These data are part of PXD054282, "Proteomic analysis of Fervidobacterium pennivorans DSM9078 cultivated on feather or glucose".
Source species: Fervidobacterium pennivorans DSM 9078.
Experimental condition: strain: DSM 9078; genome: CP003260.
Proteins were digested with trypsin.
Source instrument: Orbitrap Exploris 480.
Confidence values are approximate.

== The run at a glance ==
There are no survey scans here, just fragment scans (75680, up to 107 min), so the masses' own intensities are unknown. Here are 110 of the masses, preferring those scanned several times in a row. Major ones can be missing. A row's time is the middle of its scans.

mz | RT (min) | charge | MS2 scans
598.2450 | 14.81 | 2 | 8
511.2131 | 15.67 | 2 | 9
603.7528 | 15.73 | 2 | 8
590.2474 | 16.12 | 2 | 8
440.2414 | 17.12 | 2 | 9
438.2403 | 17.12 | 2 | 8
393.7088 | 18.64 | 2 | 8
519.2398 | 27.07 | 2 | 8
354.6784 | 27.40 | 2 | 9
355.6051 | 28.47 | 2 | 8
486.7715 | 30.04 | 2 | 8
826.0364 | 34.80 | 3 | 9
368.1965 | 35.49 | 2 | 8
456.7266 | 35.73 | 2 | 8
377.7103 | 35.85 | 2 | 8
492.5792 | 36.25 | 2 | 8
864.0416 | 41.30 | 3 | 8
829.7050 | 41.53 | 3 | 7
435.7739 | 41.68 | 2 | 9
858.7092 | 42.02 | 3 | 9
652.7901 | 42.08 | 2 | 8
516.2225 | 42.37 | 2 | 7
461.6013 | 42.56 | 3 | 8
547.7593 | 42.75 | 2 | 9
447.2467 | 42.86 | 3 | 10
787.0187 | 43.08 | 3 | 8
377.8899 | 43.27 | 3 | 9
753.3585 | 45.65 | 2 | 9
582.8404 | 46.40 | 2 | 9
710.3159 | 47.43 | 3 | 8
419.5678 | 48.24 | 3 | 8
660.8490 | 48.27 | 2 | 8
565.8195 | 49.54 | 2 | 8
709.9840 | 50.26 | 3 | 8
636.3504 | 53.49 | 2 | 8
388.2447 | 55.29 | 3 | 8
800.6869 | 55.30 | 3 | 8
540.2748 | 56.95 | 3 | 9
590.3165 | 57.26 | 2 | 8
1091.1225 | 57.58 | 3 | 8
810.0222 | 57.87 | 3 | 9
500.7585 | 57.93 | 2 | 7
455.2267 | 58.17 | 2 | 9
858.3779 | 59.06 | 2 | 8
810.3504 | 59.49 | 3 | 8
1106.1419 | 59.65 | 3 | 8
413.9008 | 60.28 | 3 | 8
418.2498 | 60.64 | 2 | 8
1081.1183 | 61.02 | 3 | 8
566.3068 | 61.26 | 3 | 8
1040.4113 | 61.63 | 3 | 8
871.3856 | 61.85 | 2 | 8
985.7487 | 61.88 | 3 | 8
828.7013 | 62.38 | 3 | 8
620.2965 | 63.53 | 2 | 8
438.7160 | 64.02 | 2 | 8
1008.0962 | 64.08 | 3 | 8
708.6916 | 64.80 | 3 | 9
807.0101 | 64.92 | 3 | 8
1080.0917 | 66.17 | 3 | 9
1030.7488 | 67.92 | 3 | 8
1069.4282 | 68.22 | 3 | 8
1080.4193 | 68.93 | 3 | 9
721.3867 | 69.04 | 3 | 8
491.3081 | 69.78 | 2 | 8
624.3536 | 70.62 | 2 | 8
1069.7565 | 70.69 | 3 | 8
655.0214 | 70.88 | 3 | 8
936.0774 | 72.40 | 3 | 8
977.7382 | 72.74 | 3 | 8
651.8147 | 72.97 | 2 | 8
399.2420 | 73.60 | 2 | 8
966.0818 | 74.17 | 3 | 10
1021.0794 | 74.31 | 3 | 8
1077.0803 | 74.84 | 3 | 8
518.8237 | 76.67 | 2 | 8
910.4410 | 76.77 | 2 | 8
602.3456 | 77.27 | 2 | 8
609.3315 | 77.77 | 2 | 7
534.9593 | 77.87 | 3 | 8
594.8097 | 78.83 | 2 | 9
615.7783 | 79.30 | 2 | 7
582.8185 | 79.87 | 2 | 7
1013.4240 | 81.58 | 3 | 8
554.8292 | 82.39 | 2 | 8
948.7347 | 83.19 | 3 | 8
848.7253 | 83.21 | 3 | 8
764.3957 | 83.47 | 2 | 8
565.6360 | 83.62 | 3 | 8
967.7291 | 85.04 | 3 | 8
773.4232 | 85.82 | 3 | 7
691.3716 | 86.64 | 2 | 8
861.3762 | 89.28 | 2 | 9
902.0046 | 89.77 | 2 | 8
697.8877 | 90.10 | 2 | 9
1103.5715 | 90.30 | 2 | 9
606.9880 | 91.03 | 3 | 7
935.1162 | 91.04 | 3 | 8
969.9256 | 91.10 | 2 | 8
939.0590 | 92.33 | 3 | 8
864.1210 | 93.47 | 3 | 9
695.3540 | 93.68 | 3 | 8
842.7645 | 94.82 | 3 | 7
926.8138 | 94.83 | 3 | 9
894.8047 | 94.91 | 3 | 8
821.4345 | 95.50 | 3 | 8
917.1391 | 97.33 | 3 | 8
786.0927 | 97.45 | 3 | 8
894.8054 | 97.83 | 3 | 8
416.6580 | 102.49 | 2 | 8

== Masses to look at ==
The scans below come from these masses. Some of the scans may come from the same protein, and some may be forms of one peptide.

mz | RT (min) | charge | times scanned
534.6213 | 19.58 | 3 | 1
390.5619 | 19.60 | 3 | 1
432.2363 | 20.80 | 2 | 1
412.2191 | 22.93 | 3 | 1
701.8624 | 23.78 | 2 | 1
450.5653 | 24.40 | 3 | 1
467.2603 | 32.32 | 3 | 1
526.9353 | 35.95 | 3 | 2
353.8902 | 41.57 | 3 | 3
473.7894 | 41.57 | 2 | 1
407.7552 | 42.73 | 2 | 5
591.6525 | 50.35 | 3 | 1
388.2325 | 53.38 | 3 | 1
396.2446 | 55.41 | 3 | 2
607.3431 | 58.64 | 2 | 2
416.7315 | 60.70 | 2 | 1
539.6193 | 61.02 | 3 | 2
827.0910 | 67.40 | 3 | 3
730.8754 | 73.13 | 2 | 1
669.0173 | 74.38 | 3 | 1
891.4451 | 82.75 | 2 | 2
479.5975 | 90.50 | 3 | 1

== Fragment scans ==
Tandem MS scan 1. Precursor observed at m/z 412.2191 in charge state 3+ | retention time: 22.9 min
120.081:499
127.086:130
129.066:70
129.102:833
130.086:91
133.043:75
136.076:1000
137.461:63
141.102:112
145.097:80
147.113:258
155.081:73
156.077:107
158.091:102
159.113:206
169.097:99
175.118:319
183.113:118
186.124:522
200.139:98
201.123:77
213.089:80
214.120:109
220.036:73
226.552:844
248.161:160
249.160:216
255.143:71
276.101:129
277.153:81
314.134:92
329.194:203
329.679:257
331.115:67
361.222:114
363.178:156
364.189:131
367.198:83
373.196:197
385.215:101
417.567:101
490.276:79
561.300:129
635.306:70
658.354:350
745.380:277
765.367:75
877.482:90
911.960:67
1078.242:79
Suggested sequence: NVYLSPEERK
Estimated confidence: almost certain, 98%
Runners-up: nothing close
Fragment annotation:
- y1, 147.113
- y4, 561.300
- y5, 658.354
- y5++, 329.679
- y6, 745.380
- y6++, 373.196
- b2, 214.120
- y1-H2O, 129.102
- y1-NH3, 130.086
- y6-H2O++, 364.189
- a2, 186.124
- internal SPE, 314.134
- Y immonium, 136.076

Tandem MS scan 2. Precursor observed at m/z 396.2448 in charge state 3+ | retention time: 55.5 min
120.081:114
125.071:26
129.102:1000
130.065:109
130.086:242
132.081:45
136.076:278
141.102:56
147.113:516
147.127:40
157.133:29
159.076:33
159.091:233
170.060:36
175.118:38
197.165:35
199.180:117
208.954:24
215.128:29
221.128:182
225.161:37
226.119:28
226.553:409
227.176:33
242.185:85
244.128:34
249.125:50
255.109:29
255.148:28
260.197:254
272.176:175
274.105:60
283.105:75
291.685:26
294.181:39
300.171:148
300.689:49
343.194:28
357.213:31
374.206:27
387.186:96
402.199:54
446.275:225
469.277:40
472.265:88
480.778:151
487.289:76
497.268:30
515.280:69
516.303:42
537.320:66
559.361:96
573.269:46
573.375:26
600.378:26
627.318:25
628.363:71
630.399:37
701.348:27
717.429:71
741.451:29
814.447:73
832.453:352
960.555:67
Suggested sequence: ILKDSALWLK
Estimated confidence: almost certain, 99%
Runners-up: nothing close
Fragment annotation:
- y1, 147.113
- y2, 260.197
- y3, 446.275
- y4, 559.361
- y5, 630.399
- y6, 717.429
- y7, 832.453
- y8, 960.555
- y8++, 480.778
- y9++, 537.320
- b2, 227.176
- b6, 628.363
- b7, 741.451
- y1-H2O, 129.102
- y1-NH3, 130.086
- y2-H2O, 242.185
- y3-NH3++, 215.128
- y7-H2O, 814.447
- y8-NH3++, 472.265
- a2, 199.180
- internal SA, 159.076
- internal KD, 244.128
- internal LW-CO, 272.176
- internal DSA, 274.105
- internal LW, 300.171
- internal LKD, 357.213
- internal DSAL, 387.186
- internal KDSA, 402.199
- W immonium, 159.091

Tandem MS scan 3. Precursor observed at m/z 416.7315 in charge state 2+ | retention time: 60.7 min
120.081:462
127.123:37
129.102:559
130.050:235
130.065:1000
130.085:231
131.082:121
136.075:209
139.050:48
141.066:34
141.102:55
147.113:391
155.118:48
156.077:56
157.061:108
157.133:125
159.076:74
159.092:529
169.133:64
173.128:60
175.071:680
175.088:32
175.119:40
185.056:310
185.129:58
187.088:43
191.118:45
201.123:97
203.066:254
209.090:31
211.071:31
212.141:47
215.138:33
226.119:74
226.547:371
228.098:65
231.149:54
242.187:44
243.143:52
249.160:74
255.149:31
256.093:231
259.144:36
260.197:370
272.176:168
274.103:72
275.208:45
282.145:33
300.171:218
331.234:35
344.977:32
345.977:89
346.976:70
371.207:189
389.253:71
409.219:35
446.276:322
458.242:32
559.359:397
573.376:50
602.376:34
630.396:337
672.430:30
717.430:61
Compared with scan 2, this peptide measures about 354.26 Da lighter. The peaks in common include scan 2's y1, y2, y3, y4, y5 and y6. Shifted by that mass: that scan's b6 to 274.103 (b3 here).
Suggested sequence: DSALWLK
Estimated confidence: almost certain, 99%
Runners-up: nothing close
Fragment annotation:
- y1, 147.113
- y2, 260.197
- y3, 446.276
- y4, 559.359
- y5, 630.396
- y6, 717.430
- b2, 203.066
- b3, 274.103
- y1-H2O, 129.102
- y1-NH3, 130.085
- y2-H2O, 242.187
- b2-H2O, 185.056
- b3-H2O, 256.093
- a2, 175.071
- internal SA-CO, 131.082
- internal SA-H2O, 141.066
- internal AL-CO, 157.133
- internal SA, 159.076
- internal AL, 185.129
- internal LW-CO, 272.176
- internal LW, 300.171
- internal ALW, 371.207
- internal SALW, 458.242
- W immonium, 159.092

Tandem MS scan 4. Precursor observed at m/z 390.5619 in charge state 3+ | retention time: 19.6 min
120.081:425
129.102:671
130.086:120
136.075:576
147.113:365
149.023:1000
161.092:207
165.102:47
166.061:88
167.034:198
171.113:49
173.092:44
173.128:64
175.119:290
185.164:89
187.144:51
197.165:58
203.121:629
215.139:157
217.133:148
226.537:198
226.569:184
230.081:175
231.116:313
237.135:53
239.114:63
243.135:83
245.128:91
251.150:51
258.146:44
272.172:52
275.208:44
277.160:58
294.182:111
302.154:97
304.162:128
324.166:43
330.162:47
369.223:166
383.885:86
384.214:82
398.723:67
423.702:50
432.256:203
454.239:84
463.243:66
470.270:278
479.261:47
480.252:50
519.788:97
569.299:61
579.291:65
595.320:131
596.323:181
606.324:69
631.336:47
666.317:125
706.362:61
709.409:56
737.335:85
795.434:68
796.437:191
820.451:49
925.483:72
Suggested sequence: LVHTIAEMKK
Estimated confidence: highly likely, 90%
Runners-up: nothing close
Fragment annotation:
- y1, 147.113
- y2, 275.208
- y5, 606.324
- y7, 820.451
- y8++, 479.261
- y1-H2O, 129.102
- y1-NH3, 130.086
- y9-H2O++, 519.788
- b4-H2O++, 217.133
- a2, 185.164

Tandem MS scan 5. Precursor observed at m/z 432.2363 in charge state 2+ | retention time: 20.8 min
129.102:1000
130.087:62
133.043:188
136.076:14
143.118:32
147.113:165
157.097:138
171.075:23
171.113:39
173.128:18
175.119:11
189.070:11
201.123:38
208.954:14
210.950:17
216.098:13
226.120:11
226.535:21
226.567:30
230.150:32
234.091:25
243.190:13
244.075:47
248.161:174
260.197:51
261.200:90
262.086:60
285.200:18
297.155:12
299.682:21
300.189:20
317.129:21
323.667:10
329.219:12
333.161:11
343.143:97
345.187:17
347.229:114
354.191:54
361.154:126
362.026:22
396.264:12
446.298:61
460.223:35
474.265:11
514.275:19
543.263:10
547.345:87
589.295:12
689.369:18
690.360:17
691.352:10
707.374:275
Suggested sequence: GVC[+57.0215]TVVTK
Estimated confidence: almost certain, 99%
Runners-up: nothing close
Fragment annotation:
- y1, 147.113
- y2, 248.161
- y3, 347.229
- y4, 446.298
- y5, 547.345
- y6, 707.374
- y6++, 354.191
- b2, 157.097
- b3, 317.129
- y1-NH3, 130.087
- y2-H2O, 230.150
- y3-H2O, 329.219
- y6-H2O, 689.369
- y6-H2O++, 345.187
- a2, 129.102
- internal TV-CO, 173.128
- internal TV, 201.123
- internal C[+57.0215]T-CO, 234.091
- internal C[+57.0215]T-H2O, 244.075
- internal C[+57.0215]T, 262.086
- internal VC[+57.0215]T-H2O, 343.143
- internal VC[+57.0215]T, 361.154
- internal VC[+57.0215]TV, 460.223
- C(cam) immonium, 133.043

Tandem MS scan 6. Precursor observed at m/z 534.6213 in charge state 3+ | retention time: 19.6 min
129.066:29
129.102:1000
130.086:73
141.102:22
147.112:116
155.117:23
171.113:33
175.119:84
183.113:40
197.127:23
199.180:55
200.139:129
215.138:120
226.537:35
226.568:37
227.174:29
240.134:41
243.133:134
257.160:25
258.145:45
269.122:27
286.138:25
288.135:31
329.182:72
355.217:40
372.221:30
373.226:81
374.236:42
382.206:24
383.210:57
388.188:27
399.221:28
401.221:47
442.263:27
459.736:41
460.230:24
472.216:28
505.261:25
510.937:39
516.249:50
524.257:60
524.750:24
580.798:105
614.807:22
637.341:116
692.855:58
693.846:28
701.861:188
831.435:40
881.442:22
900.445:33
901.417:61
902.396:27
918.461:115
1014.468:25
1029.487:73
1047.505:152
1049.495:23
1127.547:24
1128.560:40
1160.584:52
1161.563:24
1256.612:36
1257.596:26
Suggested sequence: AKELIESGERDVQK
Estimated confidence: almost certain, 99%
Runners-up: nothing close
Fragment annotation:
- y1, 147.112
- y3, 374.236
- y7, 831.435
- y8, 918.461
- y8++, 459.736
- y9, 1047.505
- y9++, 524.257
- y10, 1160.584
- y10++, 580.798
- y11++, 637.341
- y12++, 701.861
- y13+++, 510.937
- b2, 200.139
- b3, 329.182
- b4, 442.263
- b11++, 614.807
- y1-H2O, 129.102
- y1-NH3, 130.086
- y2-H2O, 257.160
- y2-NH3, 258.145
- y8-H2O, 900.445
- y9-H2O, 1029.487
- y12-H2O++, 692.855
- b2-NH3, 183.113

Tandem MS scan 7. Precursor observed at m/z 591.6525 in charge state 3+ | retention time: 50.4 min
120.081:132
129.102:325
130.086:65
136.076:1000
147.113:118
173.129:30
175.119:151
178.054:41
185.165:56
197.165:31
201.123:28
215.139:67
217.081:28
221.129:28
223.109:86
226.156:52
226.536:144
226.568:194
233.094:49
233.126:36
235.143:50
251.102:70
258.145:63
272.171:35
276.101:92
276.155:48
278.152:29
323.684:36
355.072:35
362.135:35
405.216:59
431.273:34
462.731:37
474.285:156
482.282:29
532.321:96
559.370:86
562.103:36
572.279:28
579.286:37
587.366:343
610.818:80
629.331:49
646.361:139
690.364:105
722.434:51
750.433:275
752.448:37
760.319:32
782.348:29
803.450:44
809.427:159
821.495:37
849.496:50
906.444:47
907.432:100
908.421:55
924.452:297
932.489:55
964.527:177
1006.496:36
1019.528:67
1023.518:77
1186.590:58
Suggested sequence: RFGIIYVDYNTQKR
Estimated confidence: almost certain, 99%
Runners-up: nothing close
Fragment annotation:
- y1, 175.119
- y3, 431.273
- y4, 532.321
- y5, 646.361
- y5++, 323.684
- y6, 809.427
- y6++, 405.216
- y7, 924.452
- y7++, 462.731
- y8, 1023.518
- y9, 1186.590
- b4, 474.285
- b5, 587.366
- b6, 750.433
- b7, 849.496
- b8, 964.527
- y5-NH3, 629.331
- y7-H2O, 906.444
- y7-NH3, 907.432
- y8-NH3, 1006.496
- a5, 559.370
- a6, 722.434
- F immonium, 120.081
- Y immonium, 136.076

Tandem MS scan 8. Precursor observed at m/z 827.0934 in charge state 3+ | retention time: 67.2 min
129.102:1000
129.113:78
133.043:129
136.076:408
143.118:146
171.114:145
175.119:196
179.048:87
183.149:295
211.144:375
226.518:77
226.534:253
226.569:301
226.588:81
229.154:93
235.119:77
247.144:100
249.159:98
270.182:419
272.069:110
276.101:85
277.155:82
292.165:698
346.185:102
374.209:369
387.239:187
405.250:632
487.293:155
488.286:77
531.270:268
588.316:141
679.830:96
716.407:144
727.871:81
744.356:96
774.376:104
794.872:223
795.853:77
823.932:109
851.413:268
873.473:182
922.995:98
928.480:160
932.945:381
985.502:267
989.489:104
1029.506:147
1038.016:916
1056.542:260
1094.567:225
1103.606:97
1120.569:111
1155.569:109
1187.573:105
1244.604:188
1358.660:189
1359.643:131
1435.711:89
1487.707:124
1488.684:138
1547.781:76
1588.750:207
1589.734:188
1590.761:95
Suggested sequence: YKLPLYITENGMAGPDKLENGR
Estimated confidence: almost certain, 99%
Runners-up: nothing close
Fragment annotation:
- y1, 175.119
- y3, 346.185
- y5, 588.316
- y6, 716.407
- y8, 928.480
- y9, 985.502
- y10, 1056.542
- y11, 1187.573
- y12, 1244.604
- y13, 1358.660
- y13++, 679.830
- y14, 1487.707
- y14++, 744.356
- y15, 1588.750
- y15++, 794.872
- y16++, 851.413
- y17++, 932.945
- y18++, 989.489
- y19++, 1038.016
- y20++, 1094.567
- b2, 292.165
- b3, 405.250
- y19-NH3++, 1029.506
- b3-H2O, 387.239
- b8-NH3++, 488.286
- b9-H2O, 1103.606
- internal LP-CO, 183.149
- internal LP, 211.144
- internal LY-CO, 249.159
- internal LY, 277.155
- internal PLY, 374.209
- internal LPLY, 487.293
- R immonium, 129.113
- Y immonium, 136.076

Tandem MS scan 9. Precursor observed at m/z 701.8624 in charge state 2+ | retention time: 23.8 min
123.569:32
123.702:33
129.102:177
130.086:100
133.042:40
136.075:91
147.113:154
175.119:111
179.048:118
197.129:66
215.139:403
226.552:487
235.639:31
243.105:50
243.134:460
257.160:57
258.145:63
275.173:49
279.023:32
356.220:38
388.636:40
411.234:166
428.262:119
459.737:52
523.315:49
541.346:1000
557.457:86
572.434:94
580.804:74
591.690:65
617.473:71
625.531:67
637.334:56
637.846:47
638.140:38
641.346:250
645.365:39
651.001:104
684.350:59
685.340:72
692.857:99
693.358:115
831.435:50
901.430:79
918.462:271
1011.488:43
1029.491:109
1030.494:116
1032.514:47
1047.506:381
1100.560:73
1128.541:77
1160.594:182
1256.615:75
Compared with scan 6, this peptide measures about 199.13 Da lighter. Recurring here: scan 6's y1, y7, y8, y8++, y9, y10, y10++ and y11++. Moved by the same mass: that scan's b4 to 243.134 (b2 here).
Suggested sequence: ELIESGERDVQK
Estimated confidence: almost certain, 99%
Runners-up: nothing close
Fragment annotation:
- y1, 147.113
- y2, 275.173
- y5, 645.365
- y7, 831.435
- y8, 918.462
- y8++, 459.737
- y9, 1047.506
- y10, 1160.594
- y10++, 580.804
- y11++, 637.334
- b2, 243.134
- b3, 356.220
- b9, 1029.491
- b10, 1128.541
- b11, 1256.615
- y1-H2O, 129.102
- y1-NH3, 130.086
- y2-H2O, 257.160
- y2-NH3, 258.145
- y8-NH3, 901.430
- y9-NH3, 1030.494
- b9-H2O, 1011.488
- a2, 215.139
- a10, 1100.560
- parent-H2O++, 692.857
- parent-NH3++, 693.358

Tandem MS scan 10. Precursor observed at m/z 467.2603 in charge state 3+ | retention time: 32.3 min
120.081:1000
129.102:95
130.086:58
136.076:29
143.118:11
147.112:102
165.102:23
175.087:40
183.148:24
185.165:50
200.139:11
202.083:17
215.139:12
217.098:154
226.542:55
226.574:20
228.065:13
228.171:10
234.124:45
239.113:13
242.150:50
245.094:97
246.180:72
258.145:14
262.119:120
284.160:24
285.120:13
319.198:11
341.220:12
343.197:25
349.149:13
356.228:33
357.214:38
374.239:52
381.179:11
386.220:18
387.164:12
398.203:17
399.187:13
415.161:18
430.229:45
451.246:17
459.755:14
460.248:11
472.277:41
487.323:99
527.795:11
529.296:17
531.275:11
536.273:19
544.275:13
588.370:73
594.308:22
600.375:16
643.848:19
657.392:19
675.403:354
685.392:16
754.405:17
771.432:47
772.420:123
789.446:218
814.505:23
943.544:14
Suggested sequence: IVDEETLKPVEK
Estimated confidence: highly likely, 90%
Runners-up: nothing close
Fragment annotation:
- y1, 147.112
- y4, 472.277
- y5, 600.375
- y7, 814.505
- y8, 943.544
- y10++, 594.308
- y11++, 643.848
- y1-H2O, 129.102
- y1-NH3, 130.086
- y2-H2O, 258.145
- y3-H2O, 357.214
- y9-H2O++, 527.795
- a2, 185.165

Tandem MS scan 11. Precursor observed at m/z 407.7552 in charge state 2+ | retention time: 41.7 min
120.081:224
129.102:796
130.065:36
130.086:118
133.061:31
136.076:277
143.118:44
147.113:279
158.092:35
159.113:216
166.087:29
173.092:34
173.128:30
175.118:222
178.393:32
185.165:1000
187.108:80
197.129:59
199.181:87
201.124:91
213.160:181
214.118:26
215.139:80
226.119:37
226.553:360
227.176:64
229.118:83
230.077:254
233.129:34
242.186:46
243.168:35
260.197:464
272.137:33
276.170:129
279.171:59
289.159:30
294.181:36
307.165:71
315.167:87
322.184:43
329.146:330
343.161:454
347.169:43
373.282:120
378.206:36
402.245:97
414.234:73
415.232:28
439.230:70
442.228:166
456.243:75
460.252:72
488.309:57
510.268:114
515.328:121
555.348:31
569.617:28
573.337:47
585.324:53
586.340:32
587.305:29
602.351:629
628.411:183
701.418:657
Suggested sequence: IVNDILK
Estimated confidence: almost certain, 99%
Runners-up: nothing close
Fragment annotation:
- y1, 147.113
- y2, 260.197
- y3, 373.282
- y4, 488.309
- y5, 602.351
- y6, 701.418
- b2, 213.160
- b4, 442.228
- y1-H2O, 129.102
- y1-NH3, 130.086
- y2-H2O, 242.186
- y2-NH3, 243.168
- y5-NH3, 585.324
- a2, 185.165
- a4, 414.234
- internal VND, 329.146
- internal NDI, 343.161
- internal NDIL, 456.243

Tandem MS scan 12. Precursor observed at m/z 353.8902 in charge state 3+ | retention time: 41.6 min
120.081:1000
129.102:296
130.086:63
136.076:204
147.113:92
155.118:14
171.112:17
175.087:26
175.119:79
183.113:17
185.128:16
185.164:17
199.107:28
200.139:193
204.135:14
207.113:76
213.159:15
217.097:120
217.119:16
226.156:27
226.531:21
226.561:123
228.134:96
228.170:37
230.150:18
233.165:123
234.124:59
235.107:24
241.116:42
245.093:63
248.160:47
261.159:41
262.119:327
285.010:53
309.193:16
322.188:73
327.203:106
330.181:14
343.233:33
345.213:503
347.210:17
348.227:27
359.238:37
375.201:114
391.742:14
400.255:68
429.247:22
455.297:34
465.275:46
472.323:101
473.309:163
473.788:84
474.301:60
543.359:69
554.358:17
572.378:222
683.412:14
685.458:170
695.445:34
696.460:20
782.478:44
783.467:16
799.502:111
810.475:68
Suggested sequence: LFNIVKPTK
Estimated confidence: almost certain, 99%
Runners-up: nothing close
Fragment annotation:
- y1, 147.113
- y2, 248.160
- y3, 345.213
- y4, 473.309
- y5, 572.378
- y6, 685.458
- y6++, 343.233
- y7, 799.502
- y7++, 400.255
- y8++, 473.788
- b2, 261.159
- b3, 375.201
- y1-H2O, 129.102
- y1-NH3, 130.086
- y2-H2O, 230.150
- y3-H2O, 327.203
- y4-H2O, 455.297
- y5-H2O, 554.358
- y7-NH3, 782.478
- y7-NH3++, 391.742
- y8-NH3++, 465.275
- a2, 233.165
- a3, 347.210
- internal PT-CO, 171.112
- internal IV-CO, 185.164
- internal PT, 199.107
- internal NI-CO, 200.139
- internal IV, 213.159
- internal KP, 226.156
- internal NI, 228.134
- internal VK, 228.170
- internal FN-CO, 234.124
- internal FN, 262.119
- F immonium, 120.081

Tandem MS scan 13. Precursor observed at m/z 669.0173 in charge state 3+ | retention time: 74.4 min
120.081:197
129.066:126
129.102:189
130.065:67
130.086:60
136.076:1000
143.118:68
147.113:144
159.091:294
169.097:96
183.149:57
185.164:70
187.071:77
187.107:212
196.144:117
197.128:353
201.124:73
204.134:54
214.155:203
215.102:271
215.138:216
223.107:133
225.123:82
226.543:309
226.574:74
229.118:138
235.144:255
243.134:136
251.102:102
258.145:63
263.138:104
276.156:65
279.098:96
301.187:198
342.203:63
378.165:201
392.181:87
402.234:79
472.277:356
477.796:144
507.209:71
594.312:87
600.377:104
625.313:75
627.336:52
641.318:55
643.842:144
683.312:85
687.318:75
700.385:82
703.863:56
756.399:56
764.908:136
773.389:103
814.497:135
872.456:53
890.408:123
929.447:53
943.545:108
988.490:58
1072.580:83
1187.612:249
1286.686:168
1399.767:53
Compared with scan 10, the neutral mass is about 605.27 Da heavier. The peaks in common include scan 10's y1, y4, y5, y7, y8, y10++ and y11++.
Suggested sequence: VDYVEIVDEETLKPVEK
Estimated confidence: almost certain, 99%
Runners-up: nothing close
Fragment annotation:
- y1, 147.113
- y2, 276.156
- y4, 472.277
- y5, 600.377
- y7, 814.497
- y8, 943.545
- y9, 1072.580
- y10, 1187.612
- y10++, 594.312
- y11, 1286.686
- y11++, 643.842
- y12, 1399.767
- y12++, 700.385
- y13++, 764.908
- b2, 215.102
- b3, 378.165
- y1-H2O, 129.102
- y1-NH3, 130.086
- y2-H2O, 258.145
- y13-NH3++, 756.399
- a2, 187.107
- internal PV, 197.128
- internal VE-CO, 201.124
- internal TL, 215.138
- internal EI-H2O, 225.123
- internal VE, 229.118
- internal YV-CO, 235.144
- internal EI, 243.134
- internal DY-CO, 251.102
- internal YV, 263.138
- internal DY, 279.098
- internal VEI, 342.203
- internal YVE, 392.181
- internal DYVE, 507.209
- Y immonium, 136.076

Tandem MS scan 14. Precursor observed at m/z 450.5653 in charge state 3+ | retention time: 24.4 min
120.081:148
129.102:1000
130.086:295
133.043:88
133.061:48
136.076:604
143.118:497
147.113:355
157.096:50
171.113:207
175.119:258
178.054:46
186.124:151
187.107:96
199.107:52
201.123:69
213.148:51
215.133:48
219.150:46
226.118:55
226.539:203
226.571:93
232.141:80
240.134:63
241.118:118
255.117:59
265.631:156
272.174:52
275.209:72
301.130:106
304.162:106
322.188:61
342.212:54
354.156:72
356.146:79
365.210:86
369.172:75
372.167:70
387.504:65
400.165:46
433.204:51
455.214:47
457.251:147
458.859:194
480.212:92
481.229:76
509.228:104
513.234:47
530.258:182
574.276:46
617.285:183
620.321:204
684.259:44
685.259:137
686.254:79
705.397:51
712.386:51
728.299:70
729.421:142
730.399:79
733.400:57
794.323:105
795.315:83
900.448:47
Suggested sequence: SRNVYLSPEER
Estimated confidence: almost certain, 99%
Runners-up: nothing close
Fragment annotation:
- y1, 175.119
- y2, 304.162
- y3, 433.204
- y4, 530.258
- y4++, 265.631
- y5, 617.285
- b4, 457.251
- b5, 620.321
- b6, 733.400
- y4-NH3, 513.234
- internal PEE, 356.146
- Y immonium, 136.076

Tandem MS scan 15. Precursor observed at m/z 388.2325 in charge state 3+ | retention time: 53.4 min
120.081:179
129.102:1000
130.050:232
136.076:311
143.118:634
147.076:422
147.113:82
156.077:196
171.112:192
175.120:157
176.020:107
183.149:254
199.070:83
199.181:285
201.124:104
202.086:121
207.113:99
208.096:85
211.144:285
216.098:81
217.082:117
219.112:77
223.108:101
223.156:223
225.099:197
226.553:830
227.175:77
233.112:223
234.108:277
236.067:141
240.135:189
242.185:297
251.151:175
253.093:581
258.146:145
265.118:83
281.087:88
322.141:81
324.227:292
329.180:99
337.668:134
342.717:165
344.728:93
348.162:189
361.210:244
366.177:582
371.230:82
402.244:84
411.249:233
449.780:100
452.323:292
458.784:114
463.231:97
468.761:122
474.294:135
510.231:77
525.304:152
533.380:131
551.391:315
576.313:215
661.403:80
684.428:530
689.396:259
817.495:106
Suggested sequence: ILDHPLLKVD
Estimated confidence: almost certain, 99%
Runners-up: nothing close
Fragment annotation:
- y2, 233.112
- y3, 361.210
- y4, 474.294
- y6, 684.428
- y6++, 342.717
- y7++, 411.249
- y8++, 468.761
- y9++, 525.304
- b2, 227.175
- b4++, 240.135
- b5, 576.313
- b6, 689.396
- y7-H2O++, 402.244
- a2, 199.181
- a6, 661.403
- internal PLL, 324.227
- internal LDH, 366.177
- internal PLLK, 452.323
- internal LDHP, 463.231
- internal PLLKV, 551.391

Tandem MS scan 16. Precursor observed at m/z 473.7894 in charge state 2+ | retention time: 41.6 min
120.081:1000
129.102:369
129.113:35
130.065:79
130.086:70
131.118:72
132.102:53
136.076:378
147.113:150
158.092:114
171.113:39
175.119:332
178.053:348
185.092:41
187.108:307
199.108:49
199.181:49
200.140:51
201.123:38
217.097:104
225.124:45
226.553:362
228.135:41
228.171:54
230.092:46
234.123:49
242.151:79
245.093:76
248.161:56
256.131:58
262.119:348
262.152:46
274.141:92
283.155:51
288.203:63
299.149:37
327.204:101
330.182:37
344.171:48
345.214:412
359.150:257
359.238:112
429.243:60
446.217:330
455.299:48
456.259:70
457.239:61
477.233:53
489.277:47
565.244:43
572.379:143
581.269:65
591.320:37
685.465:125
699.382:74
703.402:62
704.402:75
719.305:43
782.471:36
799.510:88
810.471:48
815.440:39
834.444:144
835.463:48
Relative to scan 12, this peptide measures about 113.08 Da lighter. Shared peaks include that scan's y1, y2, y3, y5, y6 and y7. Moved by the same mass: that scan's b3 to 262.119 (b2 here).
Suggested sequence: FNIVKPTK
Estimated confidence: almost certain, 99%
Runners-up: nothing close
Fragment annotation:
- y1, 147.113
- y2, 248.161
- y3, 345.214
- y5, 572.379
- y6, 685.465
- y7, 799.510
- b2, 262.119
- y1-H2O, 129.102
- y1-NH3, 130.086
- y3-H2O, 327.204
- y4-H2O, 455.299
- b2-NH3, 245.093
- b4-H2O, 456.259
- a2, 234.123
- F immonium, 120.081

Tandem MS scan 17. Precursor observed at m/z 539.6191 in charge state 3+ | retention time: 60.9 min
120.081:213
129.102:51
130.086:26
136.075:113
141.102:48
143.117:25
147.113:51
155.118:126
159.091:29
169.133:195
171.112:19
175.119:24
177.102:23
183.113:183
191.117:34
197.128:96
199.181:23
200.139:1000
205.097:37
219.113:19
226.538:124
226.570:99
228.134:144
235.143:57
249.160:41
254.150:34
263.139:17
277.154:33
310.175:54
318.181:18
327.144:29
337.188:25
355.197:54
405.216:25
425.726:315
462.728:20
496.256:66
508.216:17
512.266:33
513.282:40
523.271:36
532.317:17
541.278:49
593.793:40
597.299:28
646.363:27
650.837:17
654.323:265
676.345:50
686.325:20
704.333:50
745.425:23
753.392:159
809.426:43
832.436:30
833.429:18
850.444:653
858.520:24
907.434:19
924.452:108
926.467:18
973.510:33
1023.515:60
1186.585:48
Relative to scan 7, this peptide measures about 156.10 Da lighter. The peaks in common include scan 7's y1, y4, y5, y6, y6++, y7, y7++ and y8. Shifted by that mass: scan 7's b4 to 318.181 (b3 here).
Suggested sequence: FGIIYVDYNTQKR
Estimated confidence: almost certain, 99%
Runners-up: nothing close
Fragment annotation:
- y1, 175.119
- y4, 532.317
- y5, 646.363
- y6, 809.426
- y6++, 405.216
- y7, 924.452
- y7++, 462.728
- y8, 1023.515
- y8++, 512.266
- y9++, 593.793
- b2, 205.097
- b3, 318.181
- b10, 1186.585
- y7-NH3, 907.434
- a2, 177.102
- F immonium, 120.081
- Y immonium, 136.075
Looks chimeric with: NLPVGTWYK/2 at m/z 539.29, with y1 147.113, b2 228.134, y2 310.175, y3 496.256, y4 597.299, y5 654.323, y6 753.392, y7 850.444

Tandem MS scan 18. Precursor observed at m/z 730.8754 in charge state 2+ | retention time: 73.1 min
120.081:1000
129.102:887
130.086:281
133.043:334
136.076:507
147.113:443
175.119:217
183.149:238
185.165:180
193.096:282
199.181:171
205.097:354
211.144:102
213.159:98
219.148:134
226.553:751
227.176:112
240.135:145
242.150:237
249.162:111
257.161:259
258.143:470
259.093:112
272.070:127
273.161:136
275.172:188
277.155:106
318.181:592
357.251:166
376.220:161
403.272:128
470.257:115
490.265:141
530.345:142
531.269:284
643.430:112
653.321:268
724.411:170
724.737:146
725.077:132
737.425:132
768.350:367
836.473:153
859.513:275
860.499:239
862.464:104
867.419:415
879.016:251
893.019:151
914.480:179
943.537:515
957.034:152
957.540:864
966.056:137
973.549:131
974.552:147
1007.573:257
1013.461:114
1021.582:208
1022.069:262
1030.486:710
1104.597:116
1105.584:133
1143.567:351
Against scan 17, the neutral mass is about 156.10 Da lighter. Recurring here: that scan's b2 and b3. Shifted by that mass: scan 17's y4 to 376.220 (y3 here), y5 to 490.265 (y4 here), y6 to 653.321 (y5 here), y7 to 768.350 (y6 here), y8 to 867.419 (y7 here).
Suggested sequence: FGIIYVDYNTQK
Estimated confidence: almost certain, 99%
Runners-up: nothing close
Fragment annotation:
- y1, 147.113
- y2, 275.172
- y3, 376.220
- y4, 490.265
- y5, 653.321
- y6, 768.350
- y7, 867.419
- y8, 1030.486
- y9, 1143.567
- b2, 205.097
- b3, 318.181
- y1-H2O, 129.102
- y1-NH3, 130.086
- y2-H2O, 257.161
- y2-NH3, 258.143
- y8-NH3, 1013.461
- F immonium, 120.081
- Y immonium, 136.076

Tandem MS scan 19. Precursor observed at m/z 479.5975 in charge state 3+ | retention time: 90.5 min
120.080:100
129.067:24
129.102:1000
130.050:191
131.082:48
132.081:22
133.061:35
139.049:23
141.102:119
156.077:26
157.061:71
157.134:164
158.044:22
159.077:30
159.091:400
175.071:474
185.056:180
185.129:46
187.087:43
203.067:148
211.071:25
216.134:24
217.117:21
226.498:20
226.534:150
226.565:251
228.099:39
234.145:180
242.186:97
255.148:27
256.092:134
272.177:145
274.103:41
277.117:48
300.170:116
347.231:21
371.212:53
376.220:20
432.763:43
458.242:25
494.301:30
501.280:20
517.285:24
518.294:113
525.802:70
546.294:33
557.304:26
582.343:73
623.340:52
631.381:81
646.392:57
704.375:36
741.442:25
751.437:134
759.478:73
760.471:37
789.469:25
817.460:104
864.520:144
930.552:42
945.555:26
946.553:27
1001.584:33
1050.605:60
Compared with scan 3, this peptide measures about 604.32 Da heavier. The peaks in common include scan 3's b2 and b3. Moved by the same mass: scan 3's y1 to 751.437 (y6 here), y2 to 864.520 (y7 here), y3 to 1050.605 (y8 here).
Suggested sequence: DSALWLKEFLKS
Estimated confidence: almost certain, 99%
Runners-up: nothing close
Fragment annotation:
- y2, 234.145
- y3, 347.231
- y4, 494.301
- y5, 623.340
- y6, 751.437
- y6++, 376.220
- y7, 864.520
- y7++, 432.763
- y8, 1050.605
- y8++, 525.802
- y9++, 582.343
- b2, 203.067
- b3, 274.103
- y2-H2O, 216.134
- y2-NH3, 217.117
- y8-NH3++, 517.285
- b2-H2O, 185.056
- b3-H2O, 256.092
- a2, 175.071
- internal SALW, 458.242
- internal LKEF, 518.294
- F immonium, 120.080
- W immonium, 159.091

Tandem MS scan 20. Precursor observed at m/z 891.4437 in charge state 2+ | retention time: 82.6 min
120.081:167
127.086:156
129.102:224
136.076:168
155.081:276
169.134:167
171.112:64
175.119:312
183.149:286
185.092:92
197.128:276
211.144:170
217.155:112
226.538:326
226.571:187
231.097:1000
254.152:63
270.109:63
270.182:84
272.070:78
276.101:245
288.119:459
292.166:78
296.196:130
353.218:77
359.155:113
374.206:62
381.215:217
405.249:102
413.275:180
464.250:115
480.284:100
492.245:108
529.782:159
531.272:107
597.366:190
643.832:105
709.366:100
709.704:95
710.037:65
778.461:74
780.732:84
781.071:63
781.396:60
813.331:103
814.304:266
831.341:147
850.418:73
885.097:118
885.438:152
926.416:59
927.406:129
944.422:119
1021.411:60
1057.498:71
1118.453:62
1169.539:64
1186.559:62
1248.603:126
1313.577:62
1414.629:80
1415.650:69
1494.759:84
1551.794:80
Compared with scan 8, this peptide measures about 697.39 Da lighter. Shared peaks include scan 8's b2 and b3. Shifted by that mass: that scan's y8 to 231.097 (y2 here), y9 to 288.119 (y3 here), y10 to 359.155 (y4 here).
Suggested sequence: YKLPLYITENGMAGPD
Estimated confidence: more likely than not, 80%
Runners-up: nothing close
Fragment annotation:
- y2, 231.097
- y3, 288.119
- y4, 359.155
- b2, 292.166
- b3, 405.249
- b6, 778.461
- b13, 1494.759
- b14, 1551.794
- y3-H2O, 270.109
- b5-H2O, 597.366
- internal PLY, 374.206
- Y immonium, 136.076

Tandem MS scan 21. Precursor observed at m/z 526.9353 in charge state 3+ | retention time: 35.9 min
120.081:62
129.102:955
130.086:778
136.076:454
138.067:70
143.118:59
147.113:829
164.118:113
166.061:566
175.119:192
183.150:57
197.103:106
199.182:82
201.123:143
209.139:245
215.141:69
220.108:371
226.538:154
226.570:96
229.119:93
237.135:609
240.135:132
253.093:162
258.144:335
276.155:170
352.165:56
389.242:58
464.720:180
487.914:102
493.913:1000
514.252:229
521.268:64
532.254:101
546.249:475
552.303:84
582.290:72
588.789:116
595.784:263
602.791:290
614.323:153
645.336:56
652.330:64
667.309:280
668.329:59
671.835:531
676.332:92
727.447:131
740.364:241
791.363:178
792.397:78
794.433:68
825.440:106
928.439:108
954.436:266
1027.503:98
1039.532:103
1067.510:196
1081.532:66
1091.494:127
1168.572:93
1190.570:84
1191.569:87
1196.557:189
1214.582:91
Suggested sequence: VHDNYRIEYLEK
Estimated confidence: almost certain, 99%
Runners-up: nothing close
Fragment annotation:
- y1, 147.113
- y2, 276.155
- y3, 389.242
- y4, 552.303
- y6, 794.433
- y9++, 614.323
- y10++, 671.835
- y11++, 740.364
- y11+++, 493.913
- b2, 237.135
- b3, 352.165
- b8, 1027.503
- b8++, 514.252
- b9, 1190.570
- b9++, 595.784
- b10++, 652.330
- y1-H2O, 129.102
- y1-NH3, 130.086
- y2-H2O, 258.144
- a2, 209.139
- parent-NH3+++, 521.268
- Y immonium, 136.076
- b9 13C, 1191.569

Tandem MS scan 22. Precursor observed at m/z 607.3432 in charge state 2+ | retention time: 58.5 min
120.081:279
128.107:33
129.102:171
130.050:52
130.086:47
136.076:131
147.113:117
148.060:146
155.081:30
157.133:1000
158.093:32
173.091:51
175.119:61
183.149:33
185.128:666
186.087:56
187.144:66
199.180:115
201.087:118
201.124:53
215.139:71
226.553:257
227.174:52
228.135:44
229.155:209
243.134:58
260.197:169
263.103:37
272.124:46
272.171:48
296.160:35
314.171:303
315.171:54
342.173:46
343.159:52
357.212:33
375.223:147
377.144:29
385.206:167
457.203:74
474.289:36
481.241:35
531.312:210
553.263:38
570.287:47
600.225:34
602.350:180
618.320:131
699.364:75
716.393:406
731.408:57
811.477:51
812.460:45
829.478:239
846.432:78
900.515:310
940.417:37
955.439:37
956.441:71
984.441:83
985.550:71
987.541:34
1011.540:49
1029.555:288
Suggested sequence: ALEAINAGVDLK
Estimated confidence: almost certain, 99%
Runners-up: nothing close
Fragment annotation:
- y1, 147.113
- y2, 260.197
- y3, 375.223
- y4, 474.289
- y5, 531.312
- y6, 602.350
- y7, 716.393
- y8, 829.478
- y9, 900.515
- y10, 1029.555
- b2, 185.128
- b3, 314.171
- b4, 385.206
- y1-H2O, 129.102
- y1-NH3, 130.086
- y3-H2O, 357.212
- y7-NH3, 699.364
- y10-H2O, 1011.540
- b3-H2O, 296.160
- a2, 157.133
- internal NA-CO, 158.093
- internal EA-CO, 173.091
- internal NA, 186.087
- internal EA, 201.087
- internal LE-CO, 215.139
- internal IN, 228.135
- internal LE, 243.134
- internal GVD, 272.124
- internal AGVD, 343.159

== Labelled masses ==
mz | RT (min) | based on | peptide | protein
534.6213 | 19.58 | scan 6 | AKELIESGERDVQK | panC
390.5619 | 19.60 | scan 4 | LVHTIAEMKK | panC
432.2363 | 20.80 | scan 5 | GVC[+57.0215]TVVTK | panC
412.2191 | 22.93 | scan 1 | NVYLSPEERK | panC
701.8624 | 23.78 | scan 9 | ELIESGERDVQK | panC
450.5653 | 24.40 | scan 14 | SRNVYLSPEER | panC
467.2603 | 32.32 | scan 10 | IVDEETLKPVEK | panC
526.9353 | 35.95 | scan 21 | VHDNYRIEYLEK | Beta-glucosidase (H9U9K9)
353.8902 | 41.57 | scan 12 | LFNIVKPTK | panC
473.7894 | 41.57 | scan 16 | FNIVKPTK | panC
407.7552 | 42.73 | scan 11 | IVNDILK | panC
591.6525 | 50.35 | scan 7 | RFGIIYVDYNTQKR | Beta-glucosidase (H9U9K9)
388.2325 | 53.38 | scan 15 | ILDHPLLKVD | panC
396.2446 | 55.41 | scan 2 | ILKDSALWLK | Beta-glucosidase (H9U9K9)
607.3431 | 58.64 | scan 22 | ALEAINAGVDLK | Beta-glucosidase (H9U9K9)
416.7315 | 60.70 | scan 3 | DSALWLK | Beta-glucosidase (H9U9K9)
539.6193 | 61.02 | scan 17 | FGIIYVDYNTQKR | Beta-glucosidase (H9U9K9)
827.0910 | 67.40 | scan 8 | YKLPLYITENGMAGPDKLENGR | Beta-glucosidase (H9U9K9)
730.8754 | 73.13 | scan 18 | FGIIYVDYNTQK | Beta-glucosidase (H9U9K9)
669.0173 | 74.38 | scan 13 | VDYVEIVDEETLKPVEK | panC
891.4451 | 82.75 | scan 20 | YKLPLYITENGMAGPD (uncertain) | Beta-glucosidase (H9U9K9), if the peptide is right
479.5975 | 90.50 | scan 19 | DSALWLKEFLKS | Beta-glucosidase (H9U9K9)

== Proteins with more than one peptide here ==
- Scans 1, 4, 5, 6, 9, 10, 11, 12, 13, 14, 15 and 16: 12 peptides of Pantothenate synthetase (panC, H9UED8). These scans cover residues 3-19, 127-143, 186-197, 209-222 and 230-254 of its 280 residues.
- Scans 2, 3, 7, 8, 17, 18, 19, 21 and 22: 9 peptides of Beta-glucosidase (Ferpe_0040, H9U9K9). These scans cover residues 341-374, 379-390 and 410-438 of its 438 residues. Scan 20 may belong here too.